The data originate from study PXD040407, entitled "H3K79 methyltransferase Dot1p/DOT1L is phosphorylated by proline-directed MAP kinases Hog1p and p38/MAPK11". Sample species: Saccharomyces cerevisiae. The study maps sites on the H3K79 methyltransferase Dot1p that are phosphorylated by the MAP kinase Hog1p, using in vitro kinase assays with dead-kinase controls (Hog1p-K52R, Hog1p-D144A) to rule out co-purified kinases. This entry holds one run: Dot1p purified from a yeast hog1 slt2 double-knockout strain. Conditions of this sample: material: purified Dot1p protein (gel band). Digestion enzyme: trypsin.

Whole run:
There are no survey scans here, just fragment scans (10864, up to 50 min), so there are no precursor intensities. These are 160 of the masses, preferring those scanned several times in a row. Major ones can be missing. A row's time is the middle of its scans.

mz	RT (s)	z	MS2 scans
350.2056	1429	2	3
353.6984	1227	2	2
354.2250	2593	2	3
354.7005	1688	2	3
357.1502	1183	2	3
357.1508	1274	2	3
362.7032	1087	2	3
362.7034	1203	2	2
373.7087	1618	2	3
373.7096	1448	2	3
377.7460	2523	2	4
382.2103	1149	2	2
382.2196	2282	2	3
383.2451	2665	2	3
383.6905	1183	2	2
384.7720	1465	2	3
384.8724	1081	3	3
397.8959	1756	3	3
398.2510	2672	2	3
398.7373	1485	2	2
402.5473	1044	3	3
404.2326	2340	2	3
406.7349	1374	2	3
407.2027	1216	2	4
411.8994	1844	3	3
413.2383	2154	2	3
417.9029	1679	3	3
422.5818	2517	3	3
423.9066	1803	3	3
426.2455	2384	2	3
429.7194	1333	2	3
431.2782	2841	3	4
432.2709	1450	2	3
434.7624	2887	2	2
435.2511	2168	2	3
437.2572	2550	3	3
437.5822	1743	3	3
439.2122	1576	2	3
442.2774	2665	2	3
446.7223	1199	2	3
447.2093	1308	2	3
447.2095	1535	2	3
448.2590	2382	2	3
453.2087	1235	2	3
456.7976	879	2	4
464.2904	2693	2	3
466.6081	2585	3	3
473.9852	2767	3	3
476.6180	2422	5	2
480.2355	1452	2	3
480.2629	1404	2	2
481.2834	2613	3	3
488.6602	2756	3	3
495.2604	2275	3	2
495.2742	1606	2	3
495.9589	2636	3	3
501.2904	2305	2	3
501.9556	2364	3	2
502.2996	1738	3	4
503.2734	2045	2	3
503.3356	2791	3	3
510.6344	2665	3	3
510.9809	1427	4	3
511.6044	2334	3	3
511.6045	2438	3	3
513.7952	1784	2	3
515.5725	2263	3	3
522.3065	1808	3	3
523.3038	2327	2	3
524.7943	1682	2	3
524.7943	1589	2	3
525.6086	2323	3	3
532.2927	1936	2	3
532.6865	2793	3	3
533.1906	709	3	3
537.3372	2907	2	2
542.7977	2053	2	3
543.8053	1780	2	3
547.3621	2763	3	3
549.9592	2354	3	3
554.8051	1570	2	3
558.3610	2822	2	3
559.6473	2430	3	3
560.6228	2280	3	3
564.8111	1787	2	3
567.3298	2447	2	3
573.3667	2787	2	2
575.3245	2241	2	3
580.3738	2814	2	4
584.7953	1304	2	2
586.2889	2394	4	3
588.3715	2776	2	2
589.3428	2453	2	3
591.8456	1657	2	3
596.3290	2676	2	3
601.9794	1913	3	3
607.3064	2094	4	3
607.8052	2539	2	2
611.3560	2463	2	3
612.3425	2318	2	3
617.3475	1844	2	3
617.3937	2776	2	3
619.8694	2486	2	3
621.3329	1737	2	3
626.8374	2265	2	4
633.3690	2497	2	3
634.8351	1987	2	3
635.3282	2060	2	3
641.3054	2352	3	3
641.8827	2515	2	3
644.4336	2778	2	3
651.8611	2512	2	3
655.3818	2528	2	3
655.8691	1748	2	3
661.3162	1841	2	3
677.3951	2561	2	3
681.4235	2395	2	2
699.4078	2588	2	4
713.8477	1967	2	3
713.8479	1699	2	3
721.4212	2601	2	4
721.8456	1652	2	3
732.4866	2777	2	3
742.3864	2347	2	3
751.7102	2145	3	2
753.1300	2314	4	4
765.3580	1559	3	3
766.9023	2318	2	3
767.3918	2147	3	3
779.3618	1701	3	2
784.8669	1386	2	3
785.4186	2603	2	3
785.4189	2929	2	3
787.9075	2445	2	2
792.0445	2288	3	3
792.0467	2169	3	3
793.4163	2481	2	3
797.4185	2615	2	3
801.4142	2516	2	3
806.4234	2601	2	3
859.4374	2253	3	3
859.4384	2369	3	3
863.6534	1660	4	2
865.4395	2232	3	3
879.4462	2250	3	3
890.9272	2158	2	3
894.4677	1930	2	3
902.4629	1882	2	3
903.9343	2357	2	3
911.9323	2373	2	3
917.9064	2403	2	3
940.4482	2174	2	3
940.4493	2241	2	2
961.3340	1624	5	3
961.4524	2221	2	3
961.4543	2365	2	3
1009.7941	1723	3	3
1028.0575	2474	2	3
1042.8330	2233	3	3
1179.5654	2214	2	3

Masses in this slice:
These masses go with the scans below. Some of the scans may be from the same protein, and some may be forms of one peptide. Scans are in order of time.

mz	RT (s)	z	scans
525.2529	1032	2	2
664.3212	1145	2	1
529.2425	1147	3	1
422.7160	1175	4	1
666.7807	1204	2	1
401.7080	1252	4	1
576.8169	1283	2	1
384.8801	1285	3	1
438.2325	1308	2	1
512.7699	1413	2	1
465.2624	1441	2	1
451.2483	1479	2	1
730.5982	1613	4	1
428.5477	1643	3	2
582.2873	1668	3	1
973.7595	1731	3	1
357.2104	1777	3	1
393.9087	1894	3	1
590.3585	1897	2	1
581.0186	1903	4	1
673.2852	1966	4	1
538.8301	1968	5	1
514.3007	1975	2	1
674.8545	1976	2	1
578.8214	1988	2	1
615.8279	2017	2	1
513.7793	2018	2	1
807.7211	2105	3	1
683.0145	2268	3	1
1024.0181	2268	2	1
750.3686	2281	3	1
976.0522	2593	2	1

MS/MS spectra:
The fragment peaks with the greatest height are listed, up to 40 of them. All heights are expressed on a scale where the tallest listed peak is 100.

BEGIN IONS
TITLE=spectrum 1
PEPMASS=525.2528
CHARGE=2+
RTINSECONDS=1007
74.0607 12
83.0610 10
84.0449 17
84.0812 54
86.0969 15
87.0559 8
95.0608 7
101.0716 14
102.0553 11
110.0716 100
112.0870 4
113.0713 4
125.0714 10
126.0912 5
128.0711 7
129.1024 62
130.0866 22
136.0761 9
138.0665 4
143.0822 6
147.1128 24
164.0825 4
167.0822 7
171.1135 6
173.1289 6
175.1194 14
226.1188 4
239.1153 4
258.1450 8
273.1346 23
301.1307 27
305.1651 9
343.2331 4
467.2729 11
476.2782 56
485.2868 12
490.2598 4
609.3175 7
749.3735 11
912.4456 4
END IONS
Interpreted peaks:
ion	m/z
imm(H)	110.0716
y1-H2O	129.1024
imm(K-NH3)	84.0812
b2	301.1307
y1	147.1128
a2	273.1346
y1-NH3	130.0866
imm(Q-NH3)	84.0449
imm(Q)	101.0716
imm(T)	74.0607
y7	749.3735
imm(Y)	136.0761
y2-NH3	258.1450
imm(N)	87.0559
y4	490.2598
y8	912.4456
ID: HYSATTNQK, 99%

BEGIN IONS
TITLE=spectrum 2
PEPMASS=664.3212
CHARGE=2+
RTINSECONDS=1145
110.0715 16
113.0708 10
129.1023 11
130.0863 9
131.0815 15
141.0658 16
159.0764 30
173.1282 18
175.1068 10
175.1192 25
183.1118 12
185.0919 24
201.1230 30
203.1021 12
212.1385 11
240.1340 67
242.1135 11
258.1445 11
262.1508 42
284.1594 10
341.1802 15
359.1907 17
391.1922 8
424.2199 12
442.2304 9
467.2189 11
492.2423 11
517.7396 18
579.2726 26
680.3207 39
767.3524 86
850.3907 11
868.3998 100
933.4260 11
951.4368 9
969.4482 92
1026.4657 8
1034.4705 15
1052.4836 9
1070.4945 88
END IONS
Interpreted peaks:
ion	m/z
y8	868.3998
y9	969.4482
y10	1070.4945
y7	767.3524
b3-H2O	240.1340
y2	262.1508
y6	680.3207
internal TV	201.1230
b2	159.0764
y5	579.2726
y1	175.1192
internal TT-H2O	185.0919
internal TV-CO	173.1282
b4	359.1907
b2-H2O	141.0658
b4-H2O	341.1802
a2	131.0815
internal TT	203.1021
internal TV-H2O	183.1118
b3	258.1445
y4	492.2423
y8-H2O	850.3907
internal TT-CO	175.1068
y10-H2O	1052.4836
b5-H2O	442.2304
y9-H2O	951.4368
y3	391.1922
ID: GTVTTTSTSTESR, 99%

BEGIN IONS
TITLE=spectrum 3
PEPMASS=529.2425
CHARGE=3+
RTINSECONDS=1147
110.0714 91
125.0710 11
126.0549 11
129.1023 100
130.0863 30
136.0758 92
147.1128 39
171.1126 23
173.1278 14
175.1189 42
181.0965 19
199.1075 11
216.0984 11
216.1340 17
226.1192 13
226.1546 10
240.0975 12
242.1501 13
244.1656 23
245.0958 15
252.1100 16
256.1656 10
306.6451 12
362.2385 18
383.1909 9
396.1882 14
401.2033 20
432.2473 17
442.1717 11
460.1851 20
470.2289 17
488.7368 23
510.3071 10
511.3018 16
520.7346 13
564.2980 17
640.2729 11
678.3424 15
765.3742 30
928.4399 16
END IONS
Interpreted peaks:
ion	m/z
y1-H2O	129.1023
imm(Y)	136.0758
y1	147.1128
y7	765.3742
y1-NH3	130.0863
b4	460.1851
b2-CH4SO	181.0965
y3	362.2385
y5	564.2980
y8	928.4399
b2	245.0958
y6	678.3424
b4-CH4SO	396.1882
b6-H2O	640.2729
b4-H2O	442.1717
y7^2+	383.1909
ID: M[+15.9949]PSQPTYSNSDSKK, 99%

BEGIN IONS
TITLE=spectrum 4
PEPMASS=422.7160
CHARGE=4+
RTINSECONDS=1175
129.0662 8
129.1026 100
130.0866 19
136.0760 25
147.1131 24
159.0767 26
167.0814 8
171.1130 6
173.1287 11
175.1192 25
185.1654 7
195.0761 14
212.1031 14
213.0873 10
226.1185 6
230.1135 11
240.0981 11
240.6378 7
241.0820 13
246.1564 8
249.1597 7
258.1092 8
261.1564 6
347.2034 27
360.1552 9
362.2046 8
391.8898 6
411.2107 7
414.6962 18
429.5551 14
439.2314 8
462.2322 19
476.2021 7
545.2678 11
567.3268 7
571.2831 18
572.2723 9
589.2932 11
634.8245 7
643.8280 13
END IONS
Interpreted peaks:
ion	m/z
y1-H2O	129.1026
imm(Y)	136.0760
y1	147.1131
y1-NH3	130.0866
y10^3+	429.5551
y10^2+	643.8280
y3	362.2046
y10-H2O^2+	634.8245
y2	261.1564
ID: SKDAPIREEYHTNK, 90%

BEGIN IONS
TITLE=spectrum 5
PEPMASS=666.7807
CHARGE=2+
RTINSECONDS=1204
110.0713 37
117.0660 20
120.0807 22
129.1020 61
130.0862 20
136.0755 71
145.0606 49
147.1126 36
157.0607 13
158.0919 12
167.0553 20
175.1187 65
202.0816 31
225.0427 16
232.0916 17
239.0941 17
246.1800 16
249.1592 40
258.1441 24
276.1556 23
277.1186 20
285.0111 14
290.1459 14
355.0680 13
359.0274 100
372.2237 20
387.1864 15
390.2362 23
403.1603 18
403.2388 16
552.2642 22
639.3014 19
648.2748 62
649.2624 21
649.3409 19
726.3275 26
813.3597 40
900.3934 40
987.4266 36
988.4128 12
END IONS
Interpreted peaks:
ion	m/z
y1-H2O	129.1020
b2	145.0606
y8	900.3934
y7	813.3597
y1	147.1126
y9	987.4266
y6	726.3275
y2-H2O	258.1441
y2	276.1556
imm(F)	120.0807
y4	552.2642
a2	117.0660
y1-NH3	130.0862
y5	639.3014
b3	232.0916
y3-H2O	387.1864
ID: SGSNSSSSSFEEK, 99%

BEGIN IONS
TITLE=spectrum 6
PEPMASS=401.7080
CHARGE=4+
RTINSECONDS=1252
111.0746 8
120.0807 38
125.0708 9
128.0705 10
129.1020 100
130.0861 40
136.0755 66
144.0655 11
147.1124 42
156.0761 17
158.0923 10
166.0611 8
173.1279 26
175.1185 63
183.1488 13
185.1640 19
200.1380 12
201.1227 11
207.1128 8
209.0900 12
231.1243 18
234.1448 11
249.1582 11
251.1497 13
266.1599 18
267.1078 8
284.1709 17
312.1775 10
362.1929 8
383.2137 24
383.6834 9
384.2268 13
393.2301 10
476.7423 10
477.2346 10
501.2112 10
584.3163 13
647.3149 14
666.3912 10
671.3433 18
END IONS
Interpreted peaks:
ion	m/z
y1-H2O	129.1020
y1	147.1124
y1-NH3	130.0861
imm(F)	120.0807
y2-H2O	266.1599
y2	284.1709
y5	647.3149
internal HSFE	501.2112
y6-H2O^2+	383.6834
y3^2+	207.1128
b3-H2O	362.1929
ID: NKHNVNLHSFEHK, 90%

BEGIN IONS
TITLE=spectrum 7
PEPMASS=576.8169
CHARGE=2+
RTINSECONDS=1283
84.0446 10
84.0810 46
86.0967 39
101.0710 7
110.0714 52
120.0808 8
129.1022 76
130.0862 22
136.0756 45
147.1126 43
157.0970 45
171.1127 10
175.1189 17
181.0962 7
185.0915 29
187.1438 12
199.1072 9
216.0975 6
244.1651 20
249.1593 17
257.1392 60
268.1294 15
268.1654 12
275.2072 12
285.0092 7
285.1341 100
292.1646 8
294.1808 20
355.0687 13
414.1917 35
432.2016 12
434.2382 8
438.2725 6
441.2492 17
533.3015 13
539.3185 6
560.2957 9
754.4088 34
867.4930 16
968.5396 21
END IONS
Interpreted peaks:
ion	m/z
y1-H2O	129.1022
imm(K-NH3)	84.0810
imm(Y)	136.0756
a2	157.0970
y1	147.1126
imm(L/I)	86.0967
y6	754.4088
b2	185.0915
y1-NH3	130.0862
y8	968.5396
y7	867.4930
b3-H2O	268.1294
y9^2+	533.3015
y2	275.2072
imm(Q-NH3)	84.0446
imm(Q)	101.0710
y4	539.3185
y3	438.2725
ID: SPTLSQTYKK, 99%

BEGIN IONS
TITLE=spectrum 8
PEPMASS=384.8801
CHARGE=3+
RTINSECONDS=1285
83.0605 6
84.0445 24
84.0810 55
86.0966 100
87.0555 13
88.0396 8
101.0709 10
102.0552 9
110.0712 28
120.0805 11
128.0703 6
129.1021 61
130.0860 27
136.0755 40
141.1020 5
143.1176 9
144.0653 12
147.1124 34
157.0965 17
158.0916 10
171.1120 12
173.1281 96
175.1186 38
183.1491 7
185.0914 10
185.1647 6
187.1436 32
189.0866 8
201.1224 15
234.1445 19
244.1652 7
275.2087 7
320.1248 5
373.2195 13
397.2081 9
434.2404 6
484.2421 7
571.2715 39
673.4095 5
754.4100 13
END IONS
Same neutral mass as scan 7, in a different charge state and at about the same time. The peaks in common include that scan's b2, y1, y2 and y6.
Interpreted peaks:
ion	m/z
imm(L/I)	86.0966
y1-H2O	129.1021
imm(K-NH3)	84.0810
imm(Y)	136.0755
y1	147.1124
y1-NH3	130.0860
imm(Q-NH3)	84.0445
a2	157.0965
y6	754.4100
b2	185.0914
imm(Q)	101.0709
y2	275.2087
ID: SPTLSQTYKK, 90%

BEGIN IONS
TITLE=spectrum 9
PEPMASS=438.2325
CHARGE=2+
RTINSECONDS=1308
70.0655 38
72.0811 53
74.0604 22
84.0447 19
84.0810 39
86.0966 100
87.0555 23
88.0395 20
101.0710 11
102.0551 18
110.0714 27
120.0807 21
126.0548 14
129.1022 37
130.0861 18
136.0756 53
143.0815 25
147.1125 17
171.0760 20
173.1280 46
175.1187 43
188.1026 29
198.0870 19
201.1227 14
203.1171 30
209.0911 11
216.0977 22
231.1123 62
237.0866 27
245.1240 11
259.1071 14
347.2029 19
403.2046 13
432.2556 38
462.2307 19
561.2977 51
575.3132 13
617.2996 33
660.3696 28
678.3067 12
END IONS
Interpreted peaks:
ion	m/z
imm(L/I)	86.0966
imm(V)	72.0811
y5	561.2977
y1	175.1187
y4	432.2556
a2	188.1026
y6	660.3696
a1	87.0555
imm(T)	74.0604
b2	216.0977
b2-H2O	198.0870
imm(E-H2O)	84.0447
imm(E)	102.0551
y2-NH3	245.1240
ID: NTVEGISR, 98%

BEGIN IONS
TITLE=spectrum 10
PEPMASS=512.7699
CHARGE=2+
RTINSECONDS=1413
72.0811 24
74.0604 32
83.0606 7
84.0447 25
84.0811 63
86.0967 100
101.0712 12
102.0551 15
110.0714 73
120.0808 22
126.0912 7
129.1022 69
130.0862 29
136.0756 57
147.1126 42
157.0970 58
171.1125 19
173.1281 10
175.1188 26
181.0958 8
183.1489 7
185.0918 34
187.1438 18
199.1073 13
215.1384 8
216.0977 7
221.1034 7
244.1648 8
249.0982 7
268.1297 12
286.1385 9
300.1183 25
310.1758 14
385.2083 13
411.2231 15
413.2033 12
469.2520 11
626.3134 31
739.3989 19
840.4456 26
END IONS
Compared with scan 8, the neutral mass is about 128.09 Da lighter. Shared peaks include scan 8's b2 and y1. Shifted by that mass: that scan's y6 to 626.3134 (y5 here).
Interpreted peaks:
ion	m/z
imm(L/I)	86.0967
y1-H2O	129.1022
imm(K-NH3)	84.0811
a2	157.0970
imm(Y)	136.0756
y1	147.1126
b2	185.0918
imm(T)	74.0604
y5	626.3134
y1-NH3	130.0862
y7	840.4456
imm(Q-NH3)	84.0447
y6	739.3989
internal PT-CO	171.1125
internal TL-CO	187.1438
y3	411.2231
y2	310.1758
internal PT	199.1073
imm(Q)	101.0712
b3-H2O	268.1297
y8^2+	469.2520
b3	286.1385
internal TL	215.1384
internal PT-H2O	181.0958
internal SQ	216.0977
ID: SPTLSQTYK, 99%

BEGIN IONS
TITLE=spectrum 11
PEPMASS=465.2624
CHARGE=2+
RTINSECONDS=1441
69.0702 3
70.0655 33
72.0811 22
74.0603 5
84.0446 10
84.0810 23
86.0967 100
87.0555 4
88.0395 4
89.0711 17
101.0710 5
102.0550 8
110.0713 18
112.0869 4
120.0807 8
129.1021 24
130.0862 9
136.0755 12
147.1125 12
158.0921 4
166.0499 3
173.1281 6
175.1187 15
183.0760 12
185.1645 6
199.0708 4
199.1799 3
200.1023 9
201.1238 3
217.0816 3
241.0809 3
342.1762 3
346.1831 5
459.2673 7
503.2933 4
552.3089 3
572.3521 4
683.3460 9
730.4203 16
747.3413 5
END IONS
Interpreted peaks:
ion	m/z
imm(L/I)	86.0967
y7	730.4203
y1	175.1187
b2-NH3	183.0760
imm(Q-NH3)	84.0446
b2	200.1023
y4	459.2673
imm(Q)	101.0710
imm(T)	74.0603
y3	346.1831
imm(N)	87.0555
y5	572.3521
imm(R-NH3)	112.0869
y1-NH3	158.0921
ID: AQGTLLNGR, 99%

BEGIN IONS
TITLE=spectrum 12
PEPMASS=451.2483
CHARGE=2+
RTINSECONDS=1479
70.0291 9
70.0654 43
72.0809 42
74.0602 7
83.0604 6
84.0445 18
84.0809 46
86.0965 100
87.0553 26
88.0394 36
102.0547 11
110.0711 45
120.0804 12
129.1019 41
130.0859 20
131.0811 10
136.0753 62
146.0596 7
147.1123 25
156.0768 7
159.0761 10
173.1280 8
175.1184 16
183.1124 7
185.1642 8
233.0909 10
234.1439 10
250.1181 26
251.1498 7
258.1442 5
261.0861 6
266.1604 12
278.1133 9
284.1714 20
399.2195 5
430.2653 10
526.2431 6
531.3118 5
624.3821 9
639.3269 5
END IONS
Interpreted peaks:
ion	m/z
imm(L/I)	86.0965
imm(Y)	136.0753
imm(K-NH3)	84.0809
imm(H)	110.0711
y1-H2O	129.1019
a2	250.1181
a1	87.0553
y1	147.1123
y2	284.1714
y1-NH3	130.0859
y2-H2O	266.1604
y5	624.3821
b2	278.1133
internal LH	251.1498
b2-NH3	261.0861
ID: NYNLLHK, 90%

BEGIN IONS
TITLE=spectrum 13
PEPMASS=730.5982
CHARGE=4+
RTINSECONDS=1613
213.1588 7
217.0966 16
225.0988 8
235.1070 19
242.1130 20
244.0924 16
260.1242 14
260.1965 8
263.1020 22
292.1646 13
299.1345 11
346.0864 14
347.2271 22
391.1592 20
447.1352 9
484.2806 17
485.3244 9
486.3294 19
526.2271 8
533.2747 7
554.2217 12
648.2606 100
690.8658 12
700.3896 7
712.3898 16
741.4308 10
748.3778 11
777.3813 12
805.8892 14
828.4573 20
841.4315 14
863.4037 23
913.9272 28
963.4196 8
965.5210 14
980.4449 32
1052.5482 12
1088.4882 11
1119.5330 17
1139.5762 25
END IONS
Interpreted peaks:
ion	m/z
b8	980.4449
y17^2+	913.9272
y11	1139.5762
y16^2+	863.4037
b2	263.1020
y3	347.2271
b3	391.1592
y8	828.4573
a2	235.1070
y21^2+	1119.5330
y4	484.2806
internal DQ	244.0924
y15^2+	805.8892
y9	965.5210
internal DDD	346.0864
internal YK	292.1646
b4	554.2217
y10	1052.5482
y13^2+	690.8658
internal PSN	299.1345
y14^2+	748.3778
y7	741.4308
internal TDDD	447.1352
y2	260.1965
internal SH	225.0988
b8-NH3	963.4196
a4	526.2271
ID: FDQYKPSNITDDDLQSSHSSAVHSLK, 99%

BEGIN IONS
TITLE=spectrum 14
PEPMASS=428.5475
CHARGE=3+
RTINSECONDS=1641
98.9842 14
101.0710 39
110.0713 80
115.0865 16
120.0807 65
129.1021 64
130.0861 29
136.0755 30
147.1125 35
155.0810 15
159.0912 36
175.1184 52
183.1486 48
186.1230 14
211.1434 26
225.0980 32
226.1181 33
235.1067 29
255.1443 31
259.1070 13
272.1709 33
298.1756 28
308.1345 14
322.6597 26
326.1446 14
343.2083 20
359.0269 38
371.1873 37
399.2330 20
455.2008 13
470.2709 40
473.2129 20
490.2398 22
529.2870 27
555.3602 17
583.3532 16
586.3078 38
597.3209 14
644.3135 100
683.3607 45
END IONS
Interpreted peaks:
ion	m/z
imm(H)	110.0713
imm(F)	120.0807
y1	175.1184
y6	683.3607
imm(Q)	101.0710
y5	586.3078
imm(W)	159.0912
internal QP	226.1181
y2	272.1709
b2	225.0980
y2-NH3	255.1443
y4	529.2870
y3	343.2083
b4	473.2129
internal PG	155.0810
b3-H2O	308.1345
b3	326.1446
b4-H2O	455.2008
ID: HSTFQPGWAPR, 99%

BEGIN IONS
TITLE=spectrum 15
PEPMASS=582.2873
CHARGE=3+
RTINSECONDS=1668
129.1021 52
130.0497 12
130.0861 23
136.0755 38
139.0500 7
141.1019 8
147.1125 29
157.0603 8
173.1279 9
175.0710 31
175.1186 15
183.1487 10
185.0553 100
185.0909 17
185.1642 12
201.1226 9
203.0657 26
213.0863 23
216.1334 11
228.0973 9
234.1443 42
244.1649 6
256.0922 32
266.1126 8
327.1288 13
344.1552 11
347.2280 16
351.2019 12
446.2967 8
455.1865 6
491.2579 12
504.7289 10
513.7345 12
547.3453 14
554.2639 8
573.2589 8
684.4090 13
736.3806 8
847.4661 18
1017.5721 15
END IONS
Interpreted peaks:
ion	m/z
b2-H2O	185.0553
y1-H2O	129.1021
y2	234.1443
imm(Y)	136.0755
b3-H2O	256.0922
a2	175.0710
y1	147.1125
b2	203.0657
y1-NH3	130.0861
internal PD	213.0863
y7	847.4661
internal PD-CO	185.0909
y3	347.2280
y9	1017.5721
y5	547.3453
internal PDN	327.1288
y6	684.4090
y13^3+	491.2579
y2-H2O	216.1334
internal TV	201.1226
internal TV-CO	173.1279
y13^2+	736.3806
y4	446.2967
internal PDNQ	455.1865
ID: DSAPDNQGIYHTVISK, 99%

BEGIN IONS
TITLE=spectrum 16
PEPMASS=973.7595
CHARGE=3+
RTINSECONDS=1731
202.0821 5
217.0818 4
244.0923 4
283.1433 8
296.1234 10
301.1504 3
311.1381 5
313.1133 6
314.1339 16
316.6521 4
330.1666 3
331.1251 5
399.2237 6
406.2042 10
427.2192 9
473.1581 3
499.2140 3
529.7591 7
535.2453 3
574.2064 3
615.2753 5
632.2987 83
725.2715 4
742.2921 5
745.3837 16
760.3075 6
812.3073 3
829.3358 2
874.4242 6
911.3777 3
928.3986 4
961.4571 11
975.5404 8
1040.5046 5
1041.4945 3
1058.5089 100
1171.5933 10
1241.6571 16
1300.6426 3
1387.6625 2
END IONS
Interpreted peaks:
ion	m/z
y10	1058.5089
y6	632.2987
y7	745.3837
internal PSE	314.1339
y9	961.4571
y11	1171.5933
y4	406.2042
internal PSE-H2O	296.1234
internal SELP	427.2192
b3-H2O	283.1433
y10^2+	529.7591
y8	874.4242
b7	760.3075
internal NSE-H2O	313.1133
y10-H2O	1040.5046
y6-NH3	615.2753
internal NSE	331.1251
internal NS	202.0821
b7-H2O	742.2921
y6^2+	316.6521
internal SE	217.0818
internal EN	244.0923
b9-H2O	928.3986
b5-H2O	499.2140
b3	301.1504
internal SEL	330.1666
y12	1300.6426
y5	535.2453
y13	1387.6625
b8-H2O	829.3358
ID: SVNSENESVNGGDENSELPSEIPESSGR, 90%

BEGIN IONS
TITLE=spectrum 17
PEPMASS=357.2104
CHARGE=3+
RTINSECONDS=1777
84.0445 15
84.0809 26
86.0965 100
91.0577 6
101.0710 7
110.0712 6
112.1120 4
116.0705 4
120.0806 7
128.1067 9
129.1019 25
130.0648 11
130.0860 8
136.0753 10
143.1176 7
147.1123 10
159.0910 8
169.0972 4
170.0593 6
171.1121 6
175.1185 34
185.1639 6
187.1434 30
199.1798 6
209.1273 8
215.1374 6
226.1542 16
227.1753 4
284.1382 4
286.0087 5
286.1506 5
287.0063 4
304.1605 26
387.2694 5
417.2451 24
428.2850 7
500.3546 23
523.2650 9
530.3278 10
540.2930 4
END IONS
Interpreted peaks:
ion	m/z
imm(L/I)	86.0965
y1	175.1185
imm(K-NH3)	84.0809
y2	304.1605
y3	417.2451
b2	226.1542
imm(E-H2O)	84.0445
y4	530.3278
b4-NH3	523.2650
y3^2+	209.1273
imm(W)	159.0910
imm(Q)	101.0710
internal LL-CO	199.1798
y2-H2O	286.1506
internal PW	284.1382
internal LL	227.1753
b4	540.2930
ID: KPWQLLER, 99%

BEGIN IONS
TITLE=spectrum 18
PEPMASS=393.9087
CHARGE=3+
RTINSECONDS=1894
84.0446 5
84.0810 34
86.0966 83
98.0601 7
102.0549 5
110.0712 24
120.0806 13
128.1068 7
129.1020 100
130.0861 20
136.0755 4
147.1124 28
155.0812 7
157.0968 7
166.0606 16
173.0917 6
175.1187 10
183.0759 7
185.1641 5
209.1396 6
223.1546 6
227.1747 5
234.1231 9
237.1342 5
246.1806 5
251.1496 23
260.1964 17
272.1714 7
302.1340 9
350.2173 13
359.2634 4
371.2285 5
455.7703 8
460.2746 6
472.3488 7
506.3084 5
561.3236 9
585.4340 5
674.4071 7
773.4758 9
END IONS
Interpreted peaks:
ion	m/z
a2	129.1020
imm(L/I)	86.0966
imm(K-NH3)	84.0810
y1	147.1124
imm(H)	110.0712
internal IH	251.1496
y1-NH3	130.0861
y2	260.1964
internal VIH	350.2173
internal TAE	302.1340
y5	561.3236
y7	773.4758
y8^2+	455.7703
y6	674.4071
internal TA-H2O	155.0812
b2	157.0968
internal HV-CO	209.1396
internal TA	173.0917
internal IH-CO	223.1546
y4	460.2746
internal HV	237.1342
y3-H2O	371.2285
imm(E)	102.0549
imm(E-H2O)	84.0446
b5	506.3084
ID: GVIHVITAELK, 99%

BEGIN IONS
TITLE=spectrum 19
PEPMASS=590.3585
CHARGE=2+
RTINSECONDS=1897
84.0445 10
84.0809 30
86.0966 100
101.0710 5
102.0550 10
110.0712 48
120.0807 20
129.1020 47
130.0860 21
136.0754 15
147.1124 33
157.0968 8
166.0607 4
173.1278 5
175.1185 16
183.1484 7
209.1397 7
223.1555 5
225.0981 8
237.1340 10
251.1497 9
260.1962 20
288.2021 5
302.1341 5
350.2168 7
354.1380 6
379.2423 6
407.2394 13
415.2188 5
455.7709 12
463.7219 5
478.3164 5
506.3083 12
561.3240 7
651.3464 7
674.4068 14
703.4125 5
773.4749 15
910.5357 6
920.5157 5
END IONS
Same neutral mass as scan 18, at another charge and at about the same time. Recurring here: that scan's b2, b5, y1, y2, y5, y6, y7 and y8^2+.
Interpreted peaks:
ion	m/z
imm(L/I)	86.0966
imm(H)	110.0712
a2	129.1020
y1	147.1124
imm(K-NH3)	84.0809
y1-NH3	130.0860
y2	260.1962
y7	773.4749
y6	674.4068
b4	407.2394
y8^2+	455.7709
b5	506.3083
imm(E-H2O)	84.0445
imm(E)	102.0550
internal HV	237.1340
internal IH	251.1497
b2	157.0968
internal VIH	350.2168
internal HV-CO	209.1397
y5	561.3240
y8	910.5357
a4	379.2423
internal ITAE	415.2188
internal TAE	302.1341
b9	920.5157
a5	478.3164
internal IH-CO	223.1555
ID: GVIHVITAELK, 99%

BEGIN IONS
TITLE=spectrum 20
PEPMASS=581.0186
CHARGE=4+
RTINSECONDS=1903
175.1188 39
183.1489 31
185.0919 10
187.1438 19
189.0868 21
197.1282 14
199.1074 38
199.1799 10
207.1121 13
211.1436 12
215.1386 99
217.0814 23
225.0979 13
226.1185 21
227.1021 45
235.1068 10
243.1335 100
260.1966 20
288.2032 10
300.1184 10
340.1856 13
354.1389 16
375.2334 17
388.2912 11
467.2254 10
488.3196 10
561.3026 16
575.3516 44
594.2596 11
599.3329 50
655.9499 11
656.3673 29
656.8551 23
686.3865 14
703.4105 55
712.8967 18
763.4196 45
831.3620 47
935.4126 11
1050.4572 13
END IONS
Interpreted peaks:
ion	m/z
b2	243.1335
a2	215.1386
y2	260.1966
internal EIP	340.1856
y9	1050.4572
y16^3+	655.9499
y10^2+	594.2596
y3	388.2912
ID: IEIPELM[+15.9949]YEHDDDDSDKLK, 90%

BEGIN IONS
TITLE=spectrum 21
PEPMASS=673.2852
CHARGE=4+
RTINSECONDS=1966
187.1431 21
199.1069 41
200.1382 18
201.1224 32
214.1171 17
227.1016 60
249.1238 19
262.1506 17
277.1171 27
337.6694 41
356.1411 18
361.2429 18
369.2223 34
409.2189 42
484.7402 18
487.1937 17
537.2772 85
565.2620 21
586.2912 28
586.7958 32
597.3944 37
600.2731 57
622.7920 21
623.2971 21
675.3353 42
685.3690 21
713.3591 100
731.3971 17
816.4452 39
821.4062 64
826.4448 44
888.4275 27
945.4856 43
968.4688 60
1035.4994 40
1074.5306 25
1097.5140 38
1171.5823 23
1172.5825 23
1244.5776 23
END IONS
Interpreted peaks:
ion	m/z
y4	537.2772
y6	821.4062
y7	968.4688
y3	409.2189
y5^2+	337.6694
y8	1097.5140
y9	1244.5776
y9^2+ iso1	623.2971
y9^2+	622.7920
y7^2+	484.7402
y2	262.1506
ID: TKNEHNSM[+15.9949]DDEEFEFFHQFSR, 90%

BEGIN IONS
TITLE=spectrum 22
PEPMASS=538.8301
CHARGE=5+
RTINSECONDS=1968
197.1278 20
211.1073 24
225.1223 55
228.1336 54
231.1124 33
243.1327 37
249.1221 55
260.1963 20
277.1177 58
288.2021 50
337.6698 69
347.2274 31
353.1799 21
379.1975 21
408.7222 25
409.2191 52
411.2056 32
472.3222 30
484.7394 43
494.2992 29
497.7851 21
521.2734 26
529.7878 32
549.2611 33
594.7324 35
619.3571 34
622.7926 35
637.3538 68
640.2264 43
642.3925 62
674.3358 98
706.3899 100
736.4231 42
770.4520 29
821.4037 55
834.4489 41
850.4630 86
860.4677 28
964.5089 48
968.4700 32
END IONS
The same neutral mass as scan 21, at another charge and at about the same time. The peaks in common include that scan's y3, y5^2+, y6, y7, y7^2+ and y9^2+.
Interpreted peaks:
ion	m/z
y5	674.3358
y5^2+	337.6698
y6	821.4037
y3	409.2191
y7^2+	484.7394
y9^2+	622.7926
b10^2+	594.7324
y8^2+	549.2611
y7	968.4700
y6^2+	411.2056
ID: TKNEHNSM[+15.9949]DDEEFEFFHQFSR, 90%

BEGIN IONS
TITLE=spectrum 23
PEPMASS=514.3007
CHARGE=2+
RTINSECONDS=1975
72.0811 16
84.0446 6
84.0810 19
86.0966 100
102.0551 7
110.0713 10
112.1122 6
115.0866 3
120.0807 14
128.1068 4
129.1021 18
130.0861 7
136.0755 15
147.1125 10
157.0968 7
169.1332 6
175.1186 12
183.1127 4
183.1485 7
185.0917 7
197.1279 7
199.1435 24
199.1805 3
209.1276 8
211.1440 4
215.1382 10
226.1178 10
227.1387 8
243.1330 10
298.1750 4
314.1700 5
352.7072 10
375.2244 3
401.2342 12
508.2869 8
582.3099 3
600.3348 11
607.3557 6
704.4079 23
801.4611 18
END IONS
Interpreted peaks:
ion	m/z
imm(L/I)	86.0966
imm(K-NH3)	84.0810
y1-H2O	129.1021
y5	600.3348
a2	215.1382
b2	243.1330
y1	147.1125
imm(E)	102.0551
y1-NH3	130.0861
imm(E-H2O)	84.0446
b3	314.1700
y3	375.2244
ID: IEAIPQIDK at M+1, 45%

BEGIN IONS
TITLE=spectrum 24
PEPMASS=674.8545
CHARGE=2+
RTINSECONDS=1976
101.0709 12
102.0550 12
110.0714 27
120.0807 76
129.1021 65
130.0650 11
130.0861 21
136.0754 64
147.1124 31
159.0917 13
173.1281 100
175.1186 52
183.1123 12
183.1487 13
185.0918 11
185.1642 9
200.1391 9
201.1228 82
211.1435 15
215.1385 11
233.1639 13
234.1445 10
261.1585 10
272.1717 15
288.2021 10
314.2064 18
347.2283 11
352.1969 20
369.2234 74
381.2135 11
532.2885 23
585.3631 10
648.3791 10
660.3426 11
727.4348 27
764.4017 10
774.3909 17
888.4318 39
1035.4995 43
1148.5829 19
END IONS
Interpreted peaks:
ion	m/z
a2	173.1281
b2	201.1228
imm(F)	120.0807
y3	369.2234
imm(Y)	136.0754
y1	175.1186
y8	1035.4995
y7	888.4318
y4	532.2885
y3-NH3	352.1969
y9	1148.5829
b3	314.2064
y6	774.3909
y2	272.1717
internal LF-CO	233.1639
b2-H2O	183.1123
imm(Q)	101.0709
y5	660.3426
internal LF	261.1585
ID: SLLFNNQYPPR, 99%

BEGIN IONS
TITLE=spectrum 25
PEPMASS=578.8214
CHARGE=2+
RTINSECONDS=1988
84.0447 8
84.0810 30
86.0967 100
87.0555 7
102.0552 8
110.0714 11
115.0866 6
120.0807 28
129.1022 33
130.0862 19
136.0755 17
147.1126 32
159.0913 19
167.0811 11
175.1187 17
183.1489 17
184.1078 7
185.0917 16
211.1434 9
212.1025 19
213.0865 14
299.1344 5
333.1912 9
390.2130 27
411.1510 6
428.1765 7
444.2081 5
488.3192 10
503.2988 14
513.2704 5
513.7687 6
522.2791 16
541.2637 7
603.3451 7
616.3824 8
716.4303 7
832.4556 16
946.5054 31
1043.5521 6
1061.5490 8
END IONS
Interpreted peaks:
ion	m/z
imm(L/I)	86.0967
y1-H2O	129.1022
y1	147.1126
y8	946.5054
imm(K-NH3)	84.0810
y3	390.2130
internal PN	212.1025
y1-NH3	130.0862
imm(W)	159.0913
a2	183.1489
y7	832.4556
y9^2+	522.2791
y4	503.2988
y2	333.1912
b2	211.1434
y5	616.3824
imm(E)	102.0552
imm(E-H2O)	84.0447
b5	541.2637
internal PNSE	428.1765
internal PN-CO	184.1078
imm(N)	87.0555
y9-NH3^2+	513.7687
y9	1043.5521
y9-H2O^2+	513.2704
internal NSEI	444.2081
internal PNS	299.1344
ID: LPNSEIIGWK, 99%

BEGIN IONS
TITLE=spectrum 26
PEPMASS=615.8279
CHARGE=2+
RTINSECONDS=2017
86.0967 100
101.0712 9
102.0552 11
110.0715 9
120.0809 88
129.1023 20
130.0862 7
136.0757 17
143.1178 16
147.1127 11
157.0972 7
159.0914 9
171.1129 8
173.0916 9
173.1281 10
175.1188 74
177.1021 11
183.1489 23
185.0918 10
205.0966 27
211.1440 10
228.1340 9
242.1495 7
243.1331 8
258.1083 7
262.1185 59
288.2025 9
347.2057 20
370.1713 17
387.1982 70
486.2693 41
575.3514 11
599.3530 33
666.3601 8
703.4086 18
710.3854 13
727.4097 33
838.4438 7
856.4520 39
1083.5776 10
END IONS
Interpreted peaks:
ion	m/z
imm(L/I)	86.0967
imm(F)	120.0809
y1	175.1188
y3	387.1982
b3	262.1185
y4	486.2693
y7	856.4520
y6	727.4097
y5	599.3530
b2	205.0966
y3-NH3	370.1713
internal GL-CO	143.1178
y6-NH3	710.3854
a2	177.1021
imm(E)	102.0552
y10	1083.5776
internal GGL	228.1340
imm(Q)	101.0712
internal GL	171.1129
internal LE	243.1331
internal EQ	258.1083
y7-H2O	838.4438
internal QI	242.1495
ID: FGGLEQIVPDR, 99%

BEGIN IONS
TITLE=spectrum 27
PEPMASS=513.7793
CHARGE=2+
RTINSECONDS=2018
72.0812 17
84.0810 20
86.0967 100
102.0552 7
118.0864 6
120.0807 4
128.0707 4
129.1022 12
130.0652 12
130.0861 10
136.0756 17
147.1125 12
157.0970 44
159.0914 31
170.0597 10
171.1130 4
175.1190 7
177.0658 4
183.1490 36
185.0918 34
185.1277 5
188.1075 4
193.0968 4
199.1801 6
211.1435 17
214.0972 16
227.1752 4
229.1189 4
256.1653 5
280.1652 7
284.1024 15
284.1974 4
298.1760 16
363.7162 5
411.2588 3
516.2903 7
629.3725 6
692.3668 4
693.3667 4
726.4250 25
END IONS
Interpreted peaks:
ion	m/z
imm(L/I)	86.0967
imm(W)	159.0914
y6	726.4250
b2-NH3	284.1024
y1	175.1190
y4	516.2903
y5	629.3725
y6^2+	363.7162
ID: WNPLNNLR, 99%

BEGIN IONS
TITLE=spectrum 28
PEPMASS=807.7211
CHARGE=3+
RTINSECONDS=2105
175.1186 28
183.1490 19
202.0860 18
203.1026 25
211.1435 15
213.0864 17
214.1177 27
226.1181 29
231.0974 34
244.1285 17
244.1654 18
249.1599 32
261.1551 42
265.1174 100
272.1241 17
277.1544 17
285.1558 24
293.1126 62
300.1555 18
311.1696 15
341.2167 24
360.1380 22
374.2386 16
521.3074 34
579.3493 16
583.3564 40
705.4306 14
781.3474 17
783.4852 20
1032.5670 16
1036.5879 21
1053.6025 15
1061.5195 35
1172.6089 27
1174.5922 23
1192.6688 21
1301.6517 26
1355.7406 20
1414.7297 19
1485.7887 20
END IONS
Interpreted peaks:
ion	m/z
a2	265.1174
b2	293.1126
y2	261.1551
y4	521.3074
y10	1172.6089
internal AAA	214.1177
y11	1301.6517
internal AAAA	285.1558
internal ETE	360.1380
y12	1414.7297
y2-NH3	244.1285
internal EAA	272.1241
y3	374.2386
y6	705.4306
ID: YETEEAAAAALESENHAIFLNK, 90%

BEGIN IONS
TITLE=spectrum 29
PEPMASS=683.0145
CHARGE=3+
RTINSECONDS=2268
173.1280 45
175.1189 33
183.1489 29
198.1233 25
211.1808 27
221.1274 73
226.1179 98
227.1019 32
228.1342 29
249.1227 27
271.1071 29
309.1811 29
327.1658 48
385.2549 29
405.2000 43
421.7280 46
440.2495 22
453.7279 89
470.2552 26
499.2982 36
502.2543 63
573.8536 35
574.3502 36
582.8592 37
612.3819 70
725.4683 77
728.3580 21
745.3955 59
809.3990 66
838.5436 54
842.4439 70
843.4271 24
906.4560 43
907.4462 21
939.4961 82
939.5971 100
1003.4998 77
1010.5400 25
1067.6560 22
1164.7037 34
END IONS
Interpreted peaks:
ion	m/z
y7^2+	453.7279
y8	1003.4998
a2	221.1274
y6	809.3990
y8^2+	502.2543
y6-CH4SO	745.3955
y7-CH4SO^2+	421.7280
y6^2+	405.2000
y7	906.4560
y1	175.1189
b2	249.1227
y8-CH4SO^2+	470.2552
y9-CH4SO	1010.5400
b7-H2O	728.3580
ID: TFTGPELNLAPPPINM[+15.9949]YR, 90%

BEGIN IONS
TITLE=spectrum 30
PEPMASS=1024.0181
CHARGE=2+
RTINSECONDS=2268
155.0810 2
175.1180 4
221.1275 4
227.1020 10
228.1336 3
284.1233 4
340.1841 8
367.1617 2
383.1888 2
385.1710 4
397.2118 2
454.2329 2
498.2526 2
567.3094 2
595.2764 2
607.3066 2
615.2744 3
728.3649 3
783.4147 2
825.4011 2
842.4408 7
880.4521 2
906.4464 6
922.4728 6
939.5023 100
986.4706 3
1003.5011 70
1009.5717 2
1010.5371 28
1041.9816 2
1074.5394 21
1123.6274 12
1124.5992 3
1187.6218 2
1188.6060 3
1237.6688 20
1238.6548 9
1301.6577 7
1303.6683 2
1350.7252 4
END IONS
The same neutral mass as scan 29, at another charge and at about the same time. The peaks in common include that scan's y1, y7 and y8.
Interpreted peaks:
ion	m/z
y8-CH4SO	939.5023
y8	1003.5011
y9-CH4SO	1010.5371
y9	1074.5394
y11-CH4SO	1237.6688
y10-CH4SO	1123.6274
b12	1238.6548
internal PEL	340.1841
y11	1301.6577
y7	906.4464
y1	175.1180
internal TGPE	385.1710
internal GPE	284.1233
a2	221.1275
b7-H2O	728.3649
b6-H2O	615.2744
y8-NH3	986.4706
internal PELNL	567.3094
y10	1187.6218
ID: TFTGPELNLAPPPINM[+15.9949]YR, 90%

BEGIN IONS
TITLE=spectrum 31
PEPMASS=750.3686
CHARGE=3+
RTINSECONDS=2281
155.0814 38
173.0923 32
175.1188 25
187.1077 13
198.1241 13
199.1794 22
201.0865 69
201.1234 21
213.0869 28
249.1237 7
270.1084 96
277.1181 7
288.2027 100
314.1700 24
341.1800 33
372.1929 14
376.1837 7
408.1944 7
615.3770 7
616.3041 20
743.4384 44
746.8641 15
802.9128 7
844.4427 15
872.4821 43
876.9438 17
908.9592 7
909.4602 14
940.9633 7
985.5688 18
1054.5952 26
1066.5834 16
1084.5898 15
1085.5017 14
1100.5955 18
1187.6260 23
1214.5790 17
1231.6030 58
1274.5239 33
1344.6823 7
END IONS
Interpreted peaks:
ion	m/z
b3	270.1084
y10	1231.6030
b2	155.0814
y10^2+	616.3041
y10-NH3	1214.5790
y15-CH4SO^2+ iso1	909.4602
y15^2+	940.9633
y15-CH4SO^2+	908.9592
y11	1344.6823
y3	376.1837
y13^2+	802.9128
internal FLM[+15.9949]	408.1944
ID: GPDVEFLM[+15.9949]IPFRPEQTNDK, 90%

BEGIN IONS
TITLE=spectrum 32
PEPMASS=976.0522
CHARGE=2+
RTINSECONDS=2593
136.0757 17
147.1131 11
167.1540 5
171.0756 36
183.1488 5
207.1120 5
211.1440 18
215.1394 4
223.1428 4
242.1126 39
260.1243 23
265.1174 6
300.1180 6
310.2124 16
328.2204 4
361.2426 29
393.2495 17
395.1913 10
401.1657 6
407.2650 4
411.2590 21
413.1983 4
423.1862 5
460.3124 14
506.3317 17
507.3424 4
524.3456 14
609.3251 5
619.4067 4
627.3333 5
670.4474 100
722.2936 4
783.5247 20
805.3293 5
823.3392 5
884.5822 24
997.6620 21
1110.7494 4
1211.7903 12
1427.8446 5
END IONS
Interpreted peaks:
ion	m/z
y6	670.4474
b3-H2O	242.1126
b2-H2O	171.0756
y3	361.2426
y8	884.5822
b3	260.1243
y9	997.6620
internal PLVT	411.2590
y7	783.5247
internal IP	211.1440
imm(Y)	136.0757
internal PLV	310.2124
internal PLVTL	524.3456
y4	460.3124
y11	1211.7903
y1	147.1131
a4	395.1913
internal YT	265.1174
b8-H2O	823.3392
y13	1427.8446
b4	423.1862
internal IP-CO	183.1488
internal TI	215.1394
y10	1110.7494
internal TIL	328.2204
b7-H2O	722.2936
ID: STAYTSETILTIPLVTLK, 99%

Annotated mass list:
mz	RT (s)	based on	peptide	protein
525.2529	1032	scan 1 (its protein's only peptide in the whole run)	HYSATTNQK	HSL7 (rests on one peptide)
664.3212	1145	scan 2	GTVTTTSTSTESR	RIM4
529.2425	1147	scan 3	M[+15.9949]PSQPTYSNSDSKK	MSB1
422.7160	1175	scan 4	SKDAPIREEYHTNK	MSB1
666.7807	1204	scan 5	SGSNSSSSSFEEK	MSB1
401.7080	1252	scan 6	NKHNVNLHSFEHK	MSB1
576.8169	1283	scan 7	SPTLSQTYKK	MSB1
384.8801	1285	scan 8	SPTLSQTYKK	MSB1
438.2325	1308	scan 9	NTVEGISR	MSB1
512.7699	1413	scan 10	SPTLSQTYK	MSB1
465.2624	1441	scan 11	AQGTLLNGR	RIM4
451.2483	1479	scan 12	NYNLLHK	RIM4
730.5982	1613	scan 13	FDQYKPSNITDDDLQSSHSSAVHSLK	MSB1
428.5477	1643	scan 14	HSTFQPGWAPR	MSB1
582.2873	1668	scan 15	DSAPDNQGIYHTVISK	MSB1
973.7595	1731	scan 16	SVNSENESVNGGDENSELPSEIPESSGR	RIM4
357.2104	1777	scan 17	KPWQLLER	MSB1
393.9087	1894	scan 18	GVIHVITAELK	MSB1
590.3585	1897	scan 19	GVIHVITAELK	MSB1
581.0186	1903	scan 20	IEIPELM[+15.9949]YEHDDDDSDKLK	MSB1
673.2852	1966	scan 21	TKNEHNSM[+15.9949]DDEEFEFFHQFSR	MSB1
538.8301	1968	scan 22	TKNEHNSM[+15.9949]DDEEFEFFHQFSR	MSB1
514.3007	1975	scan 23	IEAIPQIDK at M+1 (only a guess)	Glutathione S-transferase class-mu 26 kDa isozyme (P08515), if the peptide is right
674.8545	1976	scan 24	SLLFNNQYPPR	MSB1
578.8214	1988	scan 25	LPNSEIIGWK	MSB1
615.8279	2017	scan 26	FGGLEQIVPDR	RIM4
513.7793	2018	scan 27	WNPLNNLR	MSB1
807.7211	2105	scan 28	YETEEAAAAALESENHAIFLNK	RIM4
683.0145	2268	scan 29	TFTGPELNLAPPPINM[+15.9949]YR	RIM4
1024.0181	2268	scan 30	TFTGPELNLAPPPINM[+15.9949]YR	RIM4
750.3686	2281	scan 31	GPDVEFLM[+15.9949]IPFRPEQTNDK	MSB1
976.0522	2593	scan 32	STAYTSETILTIPLVTLK	MSB1

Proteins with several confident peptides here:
- Scans 2, 11, 12, 16, 26, 28, 29 and 30: 7 peptides of Meiotic activator RIM4 (RIM4, P38741). These scans cover residues 76-88, 155-163, 196-206, 261-267, 390-411, 450-467 and 537-564 of its 713 residues.
- Scans 3, 4, 5, 6, 7, 8, 9, 10, 13, 14, 15, 17, 18, 19, 20, 21, 22, 24, 25, 27, 31 and 32: 19 peptides of Morphogenesis-related protein MSB1 (MSB1, P21339). These scans cover residues 51-71, 76-86, 89-107, 152-161, 299-309, 311-328, 335-342, 372-379, 396-406, 514-523, 537-552, 558-570, 574-581, 584-610, 646-664, 709-734 and 787-800 of its 1137 residues.